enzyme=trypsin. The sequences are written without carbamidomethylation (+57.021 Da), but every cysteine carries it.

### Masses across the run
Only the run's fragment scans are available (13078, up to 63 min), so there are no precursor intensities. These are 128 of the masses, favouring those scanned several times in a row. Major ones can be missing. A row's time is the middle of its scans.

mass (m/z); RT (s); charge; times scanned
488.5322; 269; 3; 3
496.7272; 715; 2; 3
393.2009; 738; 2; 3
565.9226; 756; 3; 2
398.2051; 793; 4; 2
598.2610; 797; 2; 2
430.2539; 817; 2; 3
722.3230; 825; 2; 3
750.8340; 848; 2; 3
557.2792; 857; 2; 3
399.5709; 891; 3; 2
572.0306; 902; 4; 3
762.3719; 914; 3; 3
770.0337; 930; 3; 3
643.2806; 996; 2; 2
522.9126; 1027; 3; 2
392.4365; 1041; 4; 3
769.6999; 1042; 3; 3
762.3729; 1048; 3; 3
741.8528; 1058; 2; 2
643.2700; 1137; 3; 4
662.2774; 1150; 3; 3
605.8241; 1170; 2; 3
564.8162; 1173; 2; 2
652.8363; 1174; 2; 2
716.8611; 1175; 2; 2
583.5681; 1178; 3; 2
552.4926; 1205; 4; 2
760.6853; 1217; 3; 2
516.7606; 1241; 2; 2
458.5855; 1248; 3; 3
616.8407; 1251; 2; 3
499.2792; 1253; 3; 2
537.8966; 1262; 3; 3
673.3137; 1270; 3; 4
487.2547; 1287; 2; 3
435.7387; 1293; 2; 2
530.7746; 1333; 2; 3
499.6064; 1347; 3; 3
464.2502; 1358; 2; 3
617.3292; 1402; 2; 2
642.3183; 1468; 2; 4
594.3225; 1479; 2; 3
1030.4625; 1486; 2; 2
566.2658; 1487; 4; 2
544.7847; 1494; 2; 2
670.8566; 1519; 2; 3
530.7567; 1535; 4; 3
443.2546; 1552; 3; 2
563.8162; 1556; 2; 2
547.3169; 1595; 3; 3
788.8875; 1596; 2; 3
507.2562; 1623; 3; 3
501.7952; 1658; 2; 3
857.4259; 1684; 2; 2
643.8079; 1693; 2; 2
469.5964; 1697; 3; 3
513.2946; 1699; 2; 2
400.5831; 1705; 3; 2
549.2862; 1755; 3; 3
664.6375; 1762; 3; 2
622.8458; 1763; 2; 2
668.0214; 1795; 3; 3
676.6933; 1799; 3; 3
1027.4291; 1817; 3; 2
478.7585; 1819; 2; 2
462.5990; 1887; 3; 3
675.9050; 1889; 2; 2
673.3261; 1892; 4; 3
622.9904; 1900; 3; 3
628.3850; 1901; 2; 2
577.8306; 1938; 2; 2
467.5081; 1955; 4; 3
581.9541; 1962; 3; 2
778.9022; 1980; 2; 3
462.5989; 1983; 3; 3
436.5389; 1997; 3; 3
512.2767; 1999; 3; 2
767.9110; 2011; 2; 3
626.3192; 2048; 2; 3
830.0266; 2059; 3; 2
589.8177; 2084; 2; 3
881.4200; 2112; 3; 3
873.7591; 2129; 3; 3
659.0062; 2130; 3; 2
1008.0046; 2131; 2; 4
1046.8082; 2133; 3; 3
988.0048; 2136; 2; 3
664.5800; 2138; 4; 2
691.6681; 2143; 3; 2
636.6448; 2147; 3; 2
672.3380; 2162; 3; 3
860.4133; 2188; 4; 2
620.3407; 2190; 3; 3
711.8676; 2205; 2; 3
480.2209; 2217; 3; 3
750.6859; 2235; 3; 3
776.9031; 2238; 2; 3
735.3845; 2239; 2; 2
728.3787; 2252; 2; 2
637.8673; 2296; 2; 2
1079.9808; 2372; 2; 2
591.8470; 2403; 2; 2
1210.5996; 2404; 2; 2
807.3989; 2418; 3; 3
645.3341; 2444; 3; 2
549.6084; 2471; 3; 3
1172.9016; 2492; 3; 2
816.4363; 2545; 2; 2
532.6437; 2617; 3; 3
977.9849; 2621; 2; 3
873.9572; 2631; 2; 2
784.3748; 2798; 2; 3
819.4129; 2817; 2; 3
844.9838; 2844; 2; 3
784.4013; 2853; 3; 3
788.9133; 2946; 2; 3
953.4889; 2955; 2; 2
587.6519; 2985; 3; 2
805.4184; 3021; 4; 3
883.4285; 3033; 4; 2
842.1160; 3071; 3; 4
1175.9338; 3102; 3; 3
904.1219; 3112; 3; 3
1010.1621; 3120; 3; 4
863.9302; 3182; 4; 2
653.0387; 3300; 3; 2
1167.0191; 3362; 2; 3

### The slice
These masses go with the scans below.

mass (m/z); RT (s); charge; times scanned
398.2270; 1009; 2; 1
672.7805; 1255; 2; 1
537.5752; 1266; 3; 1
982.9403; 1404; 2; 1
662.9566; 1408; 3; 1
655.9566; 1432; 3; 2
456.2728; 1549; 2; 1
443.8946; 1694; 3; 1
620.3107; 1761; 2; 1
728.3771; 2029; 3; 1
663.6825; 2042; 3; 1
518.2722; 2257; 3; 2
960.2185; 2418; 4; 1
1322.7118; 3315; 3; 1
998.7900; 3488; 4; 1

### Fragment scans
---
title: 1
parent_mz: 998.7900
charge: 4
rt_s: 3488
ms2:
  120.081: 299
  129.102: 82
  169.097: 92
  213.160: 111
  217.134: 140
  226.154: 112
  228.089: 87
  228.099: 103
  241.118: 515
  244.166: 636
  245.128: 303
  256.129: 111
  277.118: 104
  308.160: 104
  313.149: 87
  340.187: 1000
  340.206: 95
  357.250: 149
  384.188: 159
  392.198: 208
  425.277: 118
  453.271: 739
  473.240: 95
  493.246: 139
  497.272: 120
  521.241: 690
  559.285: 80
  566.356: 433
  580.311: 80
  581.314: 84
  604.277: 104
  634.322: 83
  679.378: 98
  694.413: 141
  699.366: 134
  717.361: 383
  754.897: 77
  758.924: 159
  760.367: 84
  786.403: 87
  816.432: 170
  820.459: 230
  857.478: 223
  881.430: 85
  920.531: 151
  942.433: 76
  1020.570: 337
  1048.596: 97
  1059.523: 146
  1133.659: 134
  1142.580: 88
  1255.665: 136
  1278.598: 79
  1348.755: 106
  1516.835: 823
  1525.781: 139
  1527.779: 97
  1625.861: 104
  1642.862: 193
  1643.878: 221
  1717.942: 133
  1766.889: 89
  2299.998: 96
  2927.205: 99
Candidate: (+26)-VDVLIQYSKPEASSVPFFEITVPASQLTVSQFTLPK
Match probability: 40%
Peak annotations:
  120.081 imm(F)
  129.102 y1-H2O
  169.097 internal PA
  213.160 internal VL
  217.134 internal PF-CO
  226.154 y2-H2O
  241.118 b2
  244.166 y2
  245.128 internal PF
  256.129 internal PAS
  277.118 internal FE
  340.187 b3
  357.250 y3
  384.188 internal PASQ
  392.198 internal PFF
  425.277 a4
  453.271 b4
  497.272 internal PASQL
  521.241 internal PFFE
  566.356 b5
  634.322 internal PFFEI
  694.413 b6
  758.924 y14++
  820.459 y7
  857.478 b7
  1020.570 y9
  1133.659 y10
  1348.755 y12
  1516.835 y14
  1525.781 b14-H2O
  1642.862 b15
  1643.878 b15 13C

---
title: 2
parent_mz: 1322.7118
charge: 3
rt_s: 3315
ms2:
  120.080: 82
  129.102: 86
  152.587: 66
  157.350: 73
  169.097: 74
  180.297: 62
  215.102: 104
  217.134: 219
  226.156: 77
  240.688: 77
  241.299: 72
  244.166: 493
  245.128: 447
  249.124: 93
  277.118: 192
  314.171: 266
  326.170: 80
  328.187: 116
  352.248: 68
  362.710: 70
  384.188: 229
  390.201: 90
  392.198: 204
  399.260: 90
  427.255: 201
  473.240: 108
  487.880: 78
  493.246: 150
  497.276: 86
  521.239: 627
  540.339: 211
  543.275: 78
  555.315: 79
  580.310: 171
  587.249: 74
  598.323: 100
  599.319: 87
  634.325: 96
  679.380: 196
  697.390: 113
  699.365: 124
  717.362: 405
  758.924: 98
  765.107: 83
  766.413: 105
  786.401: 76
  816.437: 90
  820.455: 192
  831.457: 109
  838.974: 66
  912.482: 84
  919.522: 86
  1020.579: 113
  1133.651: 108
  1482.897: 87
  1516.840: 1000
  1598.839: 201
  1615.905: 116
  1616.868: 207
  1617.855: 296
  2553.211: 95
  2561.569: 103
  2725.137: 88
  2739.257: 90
Candidate: VDVLIQYSKPEASSVPFFEITVPASQLTVSQFTLPK
Match probability: 90%
Peak annotations:
  120.080 imm(F)
  129.102 y1-H2O
  215.102 b2
  226.156 y2-H2O
  244.166 y2
  314.171 b3
  328.187 internal DVL
  384.188 internal PASQ
  390.201 internal FEI
  392.198 internal PFF
  399.260 a4
  427.255 b4
  497.276 internal PASQL
  521.239 internal PFFE
  540.339 b5
  598.323 internal PASQLT
  634.325 internal PFFEI
  758.924 y14++
  820.455 y7
  831.457 b7
  919.522 y8
  1020.579 y9
  1133.651 y10
  1516.840 y14
  1598.839 b15-H2O
  1615.905 y15
  1616.868 b15

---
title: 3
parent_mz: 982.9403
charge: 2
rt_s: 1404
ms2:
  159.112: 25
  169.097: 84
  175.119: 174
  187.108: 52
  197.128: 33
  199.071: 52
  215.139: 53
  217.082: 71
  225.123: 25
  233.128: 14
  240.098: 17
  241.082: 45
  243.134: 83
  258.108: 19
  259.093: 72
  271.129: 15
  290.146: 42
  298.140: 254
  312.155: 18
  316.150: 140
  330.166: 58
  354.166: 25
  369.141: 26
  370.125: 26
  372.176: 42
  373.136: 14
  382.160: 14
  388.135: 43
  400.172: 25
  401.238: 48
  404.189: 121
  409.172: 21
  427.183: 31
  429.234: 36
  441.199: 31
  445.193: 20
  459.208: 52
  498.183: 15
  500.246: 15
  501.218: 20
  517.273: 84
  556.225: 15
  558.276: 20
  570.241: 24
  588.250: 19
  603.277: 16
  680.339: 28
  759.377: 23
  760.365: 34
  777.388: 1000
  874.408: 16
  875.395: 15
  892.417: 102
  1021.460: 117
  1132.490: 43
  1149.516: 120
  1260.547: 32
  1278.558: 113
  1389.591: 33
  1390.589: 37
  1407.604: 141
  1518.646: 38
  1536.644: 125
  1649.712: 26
Candidate: VSEIEEEQEDPYLNDR
Match probability: 99%
Peak annotations:
  159.112 a2
  169.097 b2-H2O
  175.119 y1
  187.108 b2
  199.071 internal SE-H2O
  215.139 internal EI-CO
  217.082 internal SE
  225.123 internal EI-H2O
  240.098 internal EQ-H2O
  241.082 internal EE-H2O
  243.134 internal EI
  258.108 internal EQ
  259.093 internal EE
  290.146 y2
  298.140 b3-H2O
  312.155 internal SEI-H2O
  316.150 b3
  330.166 internal SEI
  354.166 internal EIE-H2O
  370.125 internal EEE-H2O
  372.176 internal EIE
  373.136 internal QED
  388.135 internal EEE
  401.238 a4
  404.189 y3
  429.234 b4
  459.208 internal SEIE
  500.246 y4-NH3
  501.218 internal EIEE
  517.273 y4
  558.276 b5
  603.277 internal PYLND
  680.339 y5
  759.377 y6-H2O
  760.365 y6-NH3
  777.388 y6
  874.408 y7-H2O
  875.395 y7-NH3
  892.417 y7
  1021.460 y8
  1132.490 y9-NH3
  1149.516 y9
  1260.547 y10-H2O
  1278.558 y10
  1389.591 y11-H2O
  1390.589 y11-H2O 13C
  1407.604 y11
  1518.646 y12-H2O
  1536.644 y12

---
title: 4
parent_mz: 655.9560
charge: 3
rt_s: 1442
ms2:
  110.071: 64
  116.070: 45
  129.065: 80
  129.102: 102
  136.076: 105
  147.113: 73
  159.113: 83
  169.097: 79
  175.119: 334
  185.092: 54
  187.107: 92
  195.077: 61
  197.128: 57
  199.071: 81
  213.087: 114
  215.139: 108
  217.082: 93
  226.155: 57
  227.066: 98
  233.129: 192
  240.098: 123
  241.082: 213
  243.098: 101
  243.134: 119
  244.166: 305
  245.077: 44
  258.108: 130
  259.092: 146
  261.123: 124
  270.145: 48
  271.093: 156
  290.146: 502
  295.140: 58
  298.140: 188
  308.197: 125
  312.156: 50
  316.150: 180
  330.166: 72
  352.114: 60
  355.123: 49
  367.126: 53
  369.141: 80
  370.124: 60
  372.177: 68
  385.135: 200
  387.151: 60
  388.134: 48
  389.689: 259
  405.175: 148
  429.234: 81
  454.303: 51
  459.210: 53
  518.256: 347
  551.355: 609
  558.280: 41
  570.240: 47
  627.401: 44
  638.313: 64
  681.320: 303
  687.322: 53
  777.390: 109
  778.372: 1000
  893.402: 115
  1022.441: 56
Against scan 3, this peptide measures about 0.98 Da heavier. Shared peaks include that scan's b2, b3, b4, b5, y1 and y2. Shifted by that mass: that scan's y3 to 405.175, y4 to 518.256, y5 to 681.320, y6 to 778.372, y7 to 893.402.
Candidate: VSEIEEEQEDPYLN(deam)DR
Match probability: 99%
Peak annotations:
  136.076 imm(Y)
  159.113 a2
  169.097 b2-H2O
  175.119 y1
  185.092 internal DP-CO
  187.107 b2
  199.071 internal SE-H2O
  213.087 internal DP
  215.139 internal EI-CO
  217.082 internal SE
  227.066 internal ED-H2O
  233.129 internal PY-CO
  240.098 internal EQ-H2O
  241.082 internal EE-H2O
  243.134 internal EI
  245.077 internal ED
  258.108 internal EQ
  259.092 internal EE
  261.123 internal PY
  290.146 y2
  298.140 b3-H2O
  312.156 internal SEI-H2O
  316.150 b3
  330.166 internal SEI
  369.141 internal EEQ-H2O
  370.124 internal EEE-H2O
  372.177 internal EIE
  387.151 internal EEQ
  388.134 internal EEE
  389.689 y6++
  405.175 y3
  429.234 b4
  459.210 internal SEIE
  518.256 y4
  558.280 b5
  681.320 y5
  687.322 b6
  778.372 y6
  893.402 y7
  1022.441 y8

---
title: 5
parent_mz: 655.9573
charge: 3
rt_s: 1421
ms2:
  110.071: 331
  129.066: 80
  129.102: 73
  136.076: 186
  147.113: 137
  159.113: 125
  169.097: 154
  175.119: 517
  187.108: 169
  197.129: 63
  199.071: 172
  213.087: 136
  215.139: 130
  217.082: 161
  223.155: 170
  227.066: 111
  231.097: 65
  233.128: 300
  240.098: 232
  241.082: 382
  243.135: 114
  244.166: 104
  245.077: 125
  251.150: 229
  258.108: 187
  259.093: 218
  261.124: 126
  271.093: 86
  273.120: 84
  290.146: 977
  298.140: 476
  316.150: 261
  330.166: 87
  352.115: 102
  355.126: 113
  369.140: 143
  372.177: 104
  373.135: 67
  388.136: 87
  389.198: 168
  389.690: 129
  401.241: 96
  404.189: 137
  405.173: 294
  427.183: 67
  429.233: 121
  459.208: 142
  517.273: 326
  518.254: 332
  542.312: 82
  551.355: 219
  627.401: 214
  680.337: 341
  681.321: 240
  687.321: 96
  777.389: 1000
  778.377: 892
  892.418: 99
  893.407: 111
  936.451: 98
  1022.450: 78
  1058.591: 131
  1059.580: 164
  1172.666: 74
Same precursor as scan 4 and at about the same time. Shared peaks include that scan's y2, y3, y4, y5, y6, y6++, y7 and y8.
Candidate: VSEIEEEQEDPYLN(deam)DR
Match probability: 90%
Peak annotations:
  136.076 imm(Y)
  159.113 a2
  169.097 b2-H2O
  175.119 y1
  187.108 b2
  199.071 internal SE-H2O
  213.087 internal DP
  215.139 internal EI-CO
  217.082 internal SE
  227.066 internal ED-H2O
  231.097 internal EE-CO
  233.128 internal PY-CO
  240.098 internal EQ-H2O
  241.082 internal EE-H2O
  243.135 internal EI
  245.077 internal ED
  258.108 internal EQ
  259.093 internal EE
  261.124 internal PY
  273.120 y2-NH3
  290.146 y2
  298.140 b3-H2O
  316.150 b3
  330.166 internal SEI
  355.126 internal QED-H2O
  372.177 internal EIE
  373.135 internal QED
  388.136 internal EEE
  389.690 y6++
  401.241 a4
  405.173 y3
  429.233 b4
  459.208 internal SEIE
  518.254 y4
  681.321 y5
  687.321 b6
  778.377 y6
  893.407 y7
  1022.450 y8

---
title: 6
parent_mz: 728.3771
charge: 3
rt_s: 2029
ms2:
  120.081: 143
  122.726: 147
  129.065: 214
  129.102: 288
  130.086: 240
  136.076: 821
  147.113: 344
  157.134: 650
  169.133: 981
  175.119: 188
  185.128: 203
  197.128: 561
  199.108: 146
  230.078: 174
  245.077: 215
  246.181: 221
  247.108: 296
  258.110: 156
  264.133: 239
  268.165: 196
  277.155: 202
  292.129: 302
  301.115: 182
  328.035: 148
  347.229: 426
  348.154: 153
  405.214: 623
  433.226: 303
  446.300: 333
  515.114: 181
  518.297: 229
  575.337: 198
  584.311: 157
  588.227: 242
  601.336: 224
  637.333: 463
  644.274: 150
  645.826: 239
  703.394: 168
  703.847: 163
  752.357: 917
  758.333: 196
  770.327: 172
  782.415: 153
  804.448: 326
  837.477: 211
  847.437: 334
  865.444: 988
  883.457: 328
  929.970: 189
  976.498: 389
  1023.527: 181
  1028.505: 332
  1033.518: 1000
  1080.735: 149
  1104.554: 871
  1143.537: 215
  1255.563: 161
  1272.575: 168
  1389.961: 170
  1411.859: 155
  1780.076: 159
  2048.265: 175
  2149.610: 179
Candidate: QYLITYTPVAGGDTQEVTVK
Match probability: 99%
Peak annotations:
  129.065 internal AG
  129.102 y1-H2O
  130.086 y1-NH3
  136.076 imm(Y)
  147.113 y1
  169.133 internal PV-CO
  197.128 internal PV
  199.108 internal TP
  230.078 internal GGD
  246.181 y2
  258.110 internal QE
  264.133 a2
  268.165 internal PVA
  277.155 internal YL
  292.129 b2
  301.115 internal AGGD
  347.229 y3
  405.214 b3
  446.300 y4
  518.297 b4
  575.337 y5
  601.336 b5-H2O
  703.394 y6
  782.415 b6
  804.448 y7
  865.444 b7-H2O
  883.457 b7
  976.498 y9
  1033.518 y10
  1104.554 y11

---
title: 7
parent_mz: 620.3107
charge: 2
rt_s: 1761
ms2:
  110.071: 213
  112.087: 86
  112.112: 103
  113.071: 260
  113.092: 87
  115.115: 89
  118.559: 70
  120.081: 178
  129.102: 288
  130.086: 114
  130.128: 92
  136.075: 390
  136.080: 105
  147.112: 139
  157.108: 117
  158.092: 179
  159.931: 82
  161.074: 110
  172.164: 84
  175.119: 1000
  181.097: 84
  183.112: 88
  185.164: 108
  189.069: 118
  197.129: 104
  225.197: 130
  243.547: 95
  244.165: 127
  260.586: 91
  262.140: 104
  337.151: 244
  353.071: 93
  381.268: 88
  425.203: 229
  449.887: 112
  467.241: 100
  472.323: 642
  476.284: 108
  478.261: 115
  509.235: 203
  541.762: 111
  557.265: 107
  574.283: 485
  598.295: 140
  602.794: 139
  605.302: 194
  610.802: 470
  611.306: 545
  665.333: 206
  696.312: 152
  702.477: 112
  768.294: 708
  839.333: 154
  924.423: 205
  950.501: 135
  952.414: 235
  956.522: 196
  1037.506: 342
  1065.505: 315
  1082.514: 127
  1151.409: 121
Candidate: GMTNINDALLR plus a sodium ion in place of a proton (+21.982 Da), site not determined
Match probability: 90%
Peak annotations:
  112.087 imm(R-NH3)
  157.108 y1-H2O
  158.092 y1-NH3
  161.074 a2
  175.119 y1
  189.069 b2
  467.241 y8-NH3++
  472.323 y4
  611.306 precursor-H2O++
  768.294 b7
  839.333 b8
  924.423 a9
  950.501 y8
  952.414 b9
  1037.506 a10
  1065.505 b10

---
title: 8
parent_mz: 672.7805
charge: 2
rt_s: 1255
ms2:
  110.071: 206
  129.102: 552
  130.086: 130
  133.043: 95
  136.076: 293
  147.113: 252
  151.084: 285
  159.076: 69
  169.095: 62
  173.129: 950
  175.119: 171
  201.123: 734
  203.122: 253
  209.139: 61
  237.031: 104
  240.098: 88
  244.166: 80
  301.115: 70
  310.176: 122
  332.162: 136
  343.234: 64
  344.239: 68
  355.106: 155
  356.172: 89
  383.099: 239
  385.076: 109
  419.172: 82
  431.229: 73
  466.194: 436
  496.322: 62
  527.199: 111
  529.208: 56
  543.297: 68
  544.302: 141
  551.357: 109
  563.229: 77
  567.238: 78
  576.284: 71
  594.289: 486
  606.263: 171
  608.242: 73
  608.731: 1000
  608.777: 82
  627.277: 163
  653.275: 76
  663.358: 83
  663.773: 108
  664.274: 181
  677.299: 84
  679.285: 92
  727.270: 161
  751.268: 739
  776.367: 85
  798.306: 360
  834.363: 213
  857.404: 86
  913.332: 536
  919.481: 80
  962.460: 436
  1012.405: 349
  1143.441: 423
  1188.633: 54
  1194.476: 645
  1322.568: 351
Candidate: TVMVDACMTCR selected as M+1
Match probability: 99%
Peak annotations:
  133.043 imm(C(cam))
  173.129 a2
  175.119 y1
  201.123 b2
  332.162 b3
  419.172 y3-NH3
  431.229 b4
  567.238 y4
  663.773 precursor-NH3++
  664.274 precursor-NH3++ 13C
  727.270 y5
  798.306 y6
  913.332 y7
  1012.405 y8
  1143.441 y9

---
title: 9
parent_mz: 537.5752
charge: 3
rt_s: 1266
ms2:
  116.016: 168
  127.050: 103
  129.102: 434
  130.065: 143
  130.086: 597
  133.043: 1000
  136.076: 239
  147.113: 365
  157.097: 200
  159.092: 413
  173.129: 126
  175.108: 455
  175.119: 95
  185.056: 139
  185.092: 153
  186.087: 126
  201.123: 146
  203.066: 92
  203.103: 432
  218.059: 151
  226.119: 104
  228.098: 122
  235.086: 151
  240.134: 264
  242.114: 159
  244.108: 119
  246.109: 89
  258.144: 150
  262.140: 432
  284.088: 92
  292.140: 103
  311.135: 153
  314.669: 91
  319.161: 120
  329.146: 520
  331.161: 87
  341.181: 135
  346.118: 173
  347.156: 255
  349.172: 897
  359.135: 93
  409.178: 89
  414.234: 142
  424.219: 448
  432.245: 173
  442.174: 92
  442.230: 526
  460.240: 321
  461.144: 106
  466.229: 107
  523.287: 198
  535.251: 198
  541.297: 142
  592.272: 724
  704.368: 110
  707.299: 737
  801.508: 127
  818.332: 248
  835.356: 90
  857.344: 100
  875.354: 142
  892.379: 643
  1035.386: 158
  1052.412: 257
Candidate: TTGSIVCGQDGWSDK
Match probability: 99%
Peak annotations:
  129.102 y1-H2O
  130.086 y1-NH3
  133.043 imm(C(cam))
  147.113 y1
  159.092 imm(W)
  173.129 internal SI-CO
  175.108 a2
  185.056 internal SD-H2O
  185.092 b2-H2O
  186.087 internal GQ
  201.123 internal SI
  203.066 internal SD
  203.103 b2
  218.059 internal CG
  228.098 internal TGS-H2O
  240.134 internal GSI-H2O
  242.114 b3-H2O
  244.108 internal GW
  246.109 internal TGS
  258.144 internal GSI
  262.140 y2
  319.161 a4
  329.146 b4-H2O
  331.161 y3-H2O
  346.118 internal CGQ
  347.156 b4
  349.172 y3
  359.135 internal DGW
  409.178 y7-H2O++
  432.245 a5
  442.230 b5-H2O
  460.240 b5
  461.144 internal CGQD
  535.251 y4
  541.297 b6-H2O
  592.272 y5
  707.299 y6
  818.332 y7-NH3
  835.356 y7
  875.354 y8-NH3
  892.379 y8
  1035.386 y9-NH3
  1052.412 y9

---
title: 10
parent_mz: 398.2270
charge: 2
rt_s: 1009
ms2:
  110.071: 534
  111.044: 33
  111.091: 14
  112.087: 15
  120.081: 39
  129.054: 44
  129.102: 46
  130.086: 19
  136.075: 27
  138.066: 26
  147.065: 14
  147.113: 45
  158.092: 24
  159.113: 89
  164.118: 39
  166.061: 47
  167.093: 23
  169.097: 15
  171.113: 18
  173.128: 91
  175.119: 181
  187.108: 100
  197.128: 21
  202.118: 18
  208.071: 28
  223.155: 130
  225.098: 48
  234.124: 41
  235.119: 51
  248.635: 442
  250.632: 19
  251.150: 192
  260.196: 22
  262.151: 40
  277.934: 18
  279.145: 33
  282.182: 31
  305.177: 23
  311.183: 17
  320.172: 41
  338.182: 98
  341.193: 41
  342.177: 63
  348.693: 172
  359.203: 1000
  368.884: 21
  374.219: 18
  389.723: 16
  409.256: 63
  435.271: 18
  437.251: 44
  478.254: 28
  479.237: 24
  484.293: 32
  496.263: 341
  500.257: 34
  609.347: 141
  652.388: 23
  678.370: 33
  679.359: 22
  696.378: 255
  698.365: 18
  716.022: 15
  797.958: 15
Candidate: VSLHPSR
Match probability: 99%
Peak annotations:
  110.071 imm(H)
  112.087 imm(R-NH3)
  158.092 y1-NH3
  159.113 a2
  169.097 b2-H2O
  175.119 y1
  187.108 b2
  223.155 internal LH-CO
  235.119 internal HP
  248.635 y4++
  251.150 internal LH
  262.151 y2
  282.182 b3-H2O
  305.177 y5++
  320.172 internal SLH-H2O
  338.182 internal SLH
  341.193 y3-H2O
  342.177 y3-NH3
  348.693 y6++
  359.203 y3
  409.256 a4
  437.251 b4
  478.254 y4-H2O
  479.237 y4-NH3
  496.263 y4
  609.347 y5
  678.370 y6-H2O
  679.359 y6-NH3
  696.378 y6

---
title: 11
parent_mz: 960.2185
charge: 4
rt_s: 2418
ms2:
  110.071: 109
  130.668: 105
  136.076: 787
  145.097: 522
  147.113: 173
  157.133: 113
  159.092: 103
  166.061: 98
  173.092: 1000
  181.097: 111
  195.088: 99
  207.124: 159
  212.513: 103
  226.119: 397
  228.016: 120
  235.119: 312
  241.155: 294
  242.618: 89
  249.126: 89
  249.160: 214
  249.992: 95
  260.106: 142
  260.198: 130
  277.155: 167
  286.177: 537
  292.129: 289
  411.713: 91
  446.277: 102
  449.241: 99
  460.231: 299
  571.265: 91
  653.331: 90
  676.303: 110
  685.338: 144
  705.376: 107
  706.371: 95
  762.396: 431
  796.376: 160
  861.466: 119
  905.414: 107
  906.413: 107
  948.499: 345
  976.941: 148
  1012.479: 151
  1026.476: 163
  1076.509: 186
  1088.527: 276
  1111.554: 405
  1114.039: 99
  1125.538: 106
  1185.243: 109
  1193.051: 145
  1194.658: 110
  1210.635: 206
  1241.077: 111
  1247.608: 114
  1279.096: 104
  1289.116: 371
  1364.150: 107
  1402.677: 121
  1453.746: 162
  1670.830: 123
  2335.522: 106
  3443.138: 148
Candidate: TAIYQPQPHPQPPPYGHCVTDSGVVYSVGMQWLK
Match probability: 90%
Peak annotations:
  110.071 imm(H)
  136.076 imm(Y)
  145.097 a2
  147.113 y1
  159.092 imm(W)
  173.092 b2
  195.088 internal GH
  207.124 internal PH-CO
  226.119 internal QP
  235.119 internal PH
  249.160 internal IY-CO
  260.106 internal CV
  260.198 y2
  277.155 internal IY
  286.177 b3
  292.129 internal YQ
  446.277 y3
  449.241 b4
  460.231 internal PQPH
  685.338 internal PQPHPQ
  705.376 y5
  762.396 y6
  861.466 y7
  948.499 y8
  1026.476 b18-H2O++
  1076.509 b19-NH3++
  1111.554 y9
  1193.051 b21++
  1210.635 y10
  1289.116 y23++
  1364.150 b25++
  1453.746 y13

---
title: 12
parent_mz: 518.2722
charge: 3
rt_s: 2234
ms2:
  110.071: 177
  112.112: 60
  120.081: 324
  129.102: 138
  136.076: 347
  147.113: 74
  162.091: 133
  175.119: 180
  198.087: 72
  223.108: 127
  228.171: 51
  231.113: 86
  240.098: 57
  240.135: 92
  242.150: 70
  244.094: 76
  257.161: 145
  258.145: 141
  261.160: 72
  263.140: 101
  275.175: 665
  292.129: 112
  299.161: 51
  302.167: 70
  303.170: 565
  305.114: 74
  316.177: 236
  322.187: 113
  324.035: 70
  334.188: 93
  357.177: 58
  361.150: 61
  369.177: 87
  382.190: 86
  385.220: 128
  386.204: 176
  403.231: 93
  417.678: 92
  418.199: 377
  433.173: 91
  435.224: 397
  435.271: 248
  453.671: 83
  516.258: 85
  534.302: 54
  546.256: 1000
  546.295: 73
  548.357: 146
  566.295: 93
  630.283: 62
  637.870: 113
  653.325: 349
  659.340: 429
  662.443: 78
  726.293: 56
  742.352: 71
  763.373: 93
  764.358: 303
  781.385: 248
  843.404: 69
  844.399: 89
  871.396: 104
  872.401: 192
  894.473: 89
Candidate: (+26)-LYDQLLQSYQQK
Match probability: 90%
Peak annotations:
  112.112 a1
  129.102 y1-H2O
  136.076 imm(Y)
  147.113 y1
  242.150 internal QL
  244.094 internal DQ
  257.161 y2-H2O
  258.145 y2-NH3
  275.175 y2
  292.129 internal YQ
  303.170 b2
  357.177 internal DQL
  382.190 y6-H2O++
  385.220 y3-H2O
  386.204 y3-NH3
  403.231 y3
  418.199 b3
  546.256 b4
  566.295 y4
  653.325 y5
  659.340 b5
  763.373 y6-H2O
  764.358 y6-NH3
  781.385 y6
  894.473 y7

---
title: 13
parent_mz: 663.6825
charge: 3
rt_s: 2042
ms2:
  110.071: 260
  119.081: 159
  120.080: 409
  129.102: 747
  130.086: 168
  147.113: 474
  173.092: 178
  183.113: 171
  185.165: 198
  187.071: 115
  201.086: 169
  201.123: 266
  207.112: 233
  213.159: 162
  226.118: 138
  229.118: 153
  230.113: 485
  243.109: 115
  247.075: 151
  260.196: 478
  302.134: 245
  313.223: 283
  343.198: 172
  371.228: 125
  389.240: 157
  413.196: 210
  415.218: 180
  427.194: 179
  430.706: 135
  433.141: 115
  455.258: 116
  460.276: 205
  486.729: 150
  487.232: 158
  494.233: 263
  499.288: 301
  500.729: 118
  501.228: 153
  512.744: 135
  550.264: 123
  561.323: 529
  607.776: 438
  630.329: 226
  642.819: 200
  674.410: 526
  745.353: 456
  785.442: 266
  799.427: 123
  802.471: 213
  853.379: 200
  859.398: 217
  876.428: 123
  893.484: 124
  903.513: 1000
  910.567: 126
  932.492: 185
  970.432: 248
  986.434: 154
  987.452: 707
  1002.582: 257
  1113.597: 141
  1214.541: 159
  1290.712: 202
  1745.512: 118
Candidate: KAIGEMDNQVTQLTAELK
Match probability: 99%
Peak annotations:
  129.102 y1-H2O
  130.086 y1-NH3
  147.113 y1
  173.092 internal TA
  183.113 b2-NH3
  187.071 internal GE
  201.086 internal AE
  201.123 internal VT
  230.113 internal TQ
  243.109 internal NQ
  247.075 internal MD
  260.196 y2
  302.134 internal TAE
  313.223 b3
  343.198 internal TQL
  371.228 y3-H2O
  389.240 y3
  415.218 internal LTAE
  433.141 internal GEMD
  460.276 y4
  494.233 b9++
  499.288 b5
  561.323 y5
  630.329 b6
  674.410 y6
  745.353 b7
  785.442 y7-NH3
  802.471 y7
  859.398 b8
  903.513 y8
  970.432 b9-NH3
  987.452 b9
  1002.582 y9

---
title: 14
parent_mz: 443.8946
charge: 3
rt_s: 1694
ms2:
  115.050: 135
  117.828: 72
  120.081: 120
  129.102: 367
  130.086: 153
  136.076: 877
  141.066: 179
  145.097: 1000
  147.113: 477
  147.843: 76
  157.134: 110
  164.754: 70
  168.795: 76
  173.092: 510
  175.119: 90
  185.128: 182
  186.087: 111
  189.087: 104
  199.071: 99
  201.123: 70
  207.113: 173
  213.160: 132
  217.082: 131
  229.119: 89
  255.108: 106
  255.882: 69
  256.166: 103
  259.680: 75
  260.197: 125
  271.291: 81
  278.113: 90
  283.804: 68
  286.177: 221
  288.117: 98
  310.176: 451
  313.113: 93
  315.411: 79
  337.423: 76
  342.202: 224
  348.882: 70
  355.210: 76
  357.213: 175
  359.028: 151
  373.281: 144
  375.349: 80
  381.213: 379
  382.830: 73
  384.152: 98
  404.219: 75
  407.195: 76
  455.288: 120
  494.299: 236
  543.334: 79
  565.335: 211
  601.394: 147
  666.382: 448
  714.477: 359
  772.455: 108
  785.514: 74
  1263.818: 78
Candidate: GGASEYVTALAYK
Match probability: 99%
Peak annotations:
  115.050 b2
  129.102 y1-H2O
  130.086 y1-NH3
  136.076 imm(Y)
  147.113 y1
  186.087 b3
  255.108 b4-H2O
  256.166 internal ALA
  286.177 internal TAL
  288.117 internal ASE
  310.176 y2
  357.213 internal TALA
  381.213 y3
  384.152 b5-H2O
  494.299 y4
  565.335 y5
  666.382 y6

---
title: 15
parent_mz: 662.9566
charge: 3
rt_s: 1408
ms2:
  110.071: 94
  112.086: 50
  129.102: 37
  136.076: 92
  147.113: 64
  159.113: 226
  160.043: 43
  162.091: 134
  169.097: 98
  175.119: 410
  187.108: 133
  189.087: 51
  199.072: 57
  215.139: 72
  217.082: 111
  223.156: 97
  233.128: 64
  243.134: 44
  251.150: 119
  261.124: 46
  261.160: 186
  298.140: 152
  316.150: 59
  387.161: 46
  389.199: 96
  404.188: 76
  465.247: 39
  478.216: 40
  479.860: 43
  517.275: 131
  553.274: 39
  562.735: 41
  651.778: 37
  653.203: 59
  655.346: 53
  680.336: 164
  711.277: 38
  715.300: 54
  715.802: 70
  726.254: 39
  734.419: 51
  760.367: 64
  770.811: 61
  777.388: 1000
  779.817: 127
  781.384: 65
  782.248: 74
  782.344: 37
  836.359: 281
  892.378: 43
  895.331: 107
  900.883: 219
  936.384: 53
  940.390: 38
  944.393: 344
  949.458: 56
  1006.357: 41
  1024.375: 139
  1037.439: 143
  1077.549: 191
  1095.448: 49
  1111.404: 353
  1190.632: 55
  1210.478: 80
Compared with scan 3, this peptide measures about 21.98 Da heavier. Recurring here: that scan's b2, b3, y1, y3, y4, y5 and y6.
Candidate: VSEIEEEQEDPYLNDR plus a sodium ion in place of a proton (+21.982 Da), site not determined
Match probability: 90%
Peak annotations:
  112.086 imm(R-NH3)
  136.076 imm(Y)
  159.113 a2
  169.097 b2-H2O
  175.119 y1
  187.108 b2
  189.087 internal SE-CO
  199.072 internal SE-H2O
  215.139 internal EI-CO
  217.082 internal SE
  233.128 internal PY-CO
  243.134 internal EI
  261.124 internal PY
  298.140 b3-H2O
  316.150 b3
  387.161 y3-NH3
  389.199 y6++
  404.188 y3
  517.275 y4
  680.336 y5
  715.300 y11++
  715.802 y11++ 13C
  760.367 y6-NH3
  770.811 y12-H2O++
  777.388 y6
  779.817 y12++
  836.359 y13++
  900.883 y14++
  944.393 y15++
  1095.448 b9
  1210.478 b10

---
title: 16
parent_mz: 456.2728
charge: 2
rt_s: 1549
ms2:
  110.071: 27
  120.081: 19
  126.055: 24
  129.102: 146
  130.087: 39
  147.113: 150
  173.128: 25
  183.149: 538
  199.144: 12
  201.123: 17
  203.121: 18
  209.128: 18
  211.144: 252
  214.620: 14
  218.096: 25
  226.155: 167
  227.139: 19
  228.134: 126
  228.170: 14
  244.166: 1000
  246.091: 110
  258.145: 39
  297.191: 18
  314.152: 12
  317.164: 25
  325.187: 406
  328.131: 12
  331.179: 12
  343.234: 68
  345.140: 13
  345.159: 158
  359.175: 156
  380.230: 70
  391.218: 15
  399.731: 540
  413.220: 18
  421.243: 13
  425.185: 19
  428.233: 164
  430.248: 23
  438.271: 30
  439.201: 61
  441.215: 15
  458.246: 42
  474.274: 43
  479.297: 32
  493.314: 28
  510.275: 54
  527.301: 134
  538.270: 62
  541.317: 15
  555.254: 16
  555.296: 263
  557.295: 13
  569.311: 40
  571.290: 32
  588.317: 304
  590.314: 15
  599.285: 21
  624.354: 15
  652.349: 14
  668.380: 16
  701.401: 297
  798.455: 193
Candidate: IPLNMVPK
Match probability: 99%
Peak annotations:
  129.102 y1-H2O
  130.087 y1-NH3
  147.113 y1
  183.149 a2
  211.144 b2
  218.096 internal NM-CO
  226.155 y2-H2O
  227.139 y2-NH3
  228.134 internal LN
  244.166 y2
  246.091 internal NM
  325.187 internal PLN
  343.234 y3
  345.159 internal NMV
  359.175 internal LNM
  391.218 y7-NH3++
  399.731 y7++
  421.243 b4-NH3
  438.271 b4
  458.246 internal LNMV
  474.274 y4
  541.317 a5
  555.296 internal PLNMV
  569.311 b5
  571.290 y5-NH3
  588.317 y5
  652.349 internal PLNMVP
  668.380 b6
  701.401 y6
  798.455 y7

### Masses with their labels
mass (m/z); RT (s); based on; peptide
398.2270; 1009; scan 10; VSLHPSR
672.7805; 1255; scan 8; TVMVDACMTCR selected as M+1
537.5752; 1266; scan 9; TTGSIVCGQDGWSDK
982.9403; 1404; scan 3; VSEIEEEQEDPYLNDR
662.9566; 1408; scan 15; VSEIEEEQEDPYLNDR plus a sodium ion in place of a proton (+21.982 Da), site not determined
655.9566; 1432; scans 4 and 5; VSEIEEEQEDPYLN(deam)DR
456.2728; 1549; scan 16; IPLNMVPK
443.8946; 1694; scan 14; GGASEYVTALAYK
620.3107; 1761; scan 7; GMTNINDALLR with a sodium ion in place of a proton (+21.982 Da) (unlocalised)
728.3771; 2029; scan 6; QYLITYTPVAGGDTQEVTVK
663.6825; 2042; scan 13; KAIGEMDNQVTQLTAELK
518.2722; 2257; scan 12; (+26)-LYDQLLQSYQQK
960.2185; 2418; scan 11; TAIYQPQPHPQPPPYGHCVTDSGVVYSVGMQWLK
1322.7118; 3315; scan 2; VDVLIQYSKPEASSVPFFEITVPASQLTVSQFTLPK
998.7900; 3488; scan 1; (+26)-VDVLIQYSKPEASSVPFFEITVPASQLTVSQFTLPK (only a guess)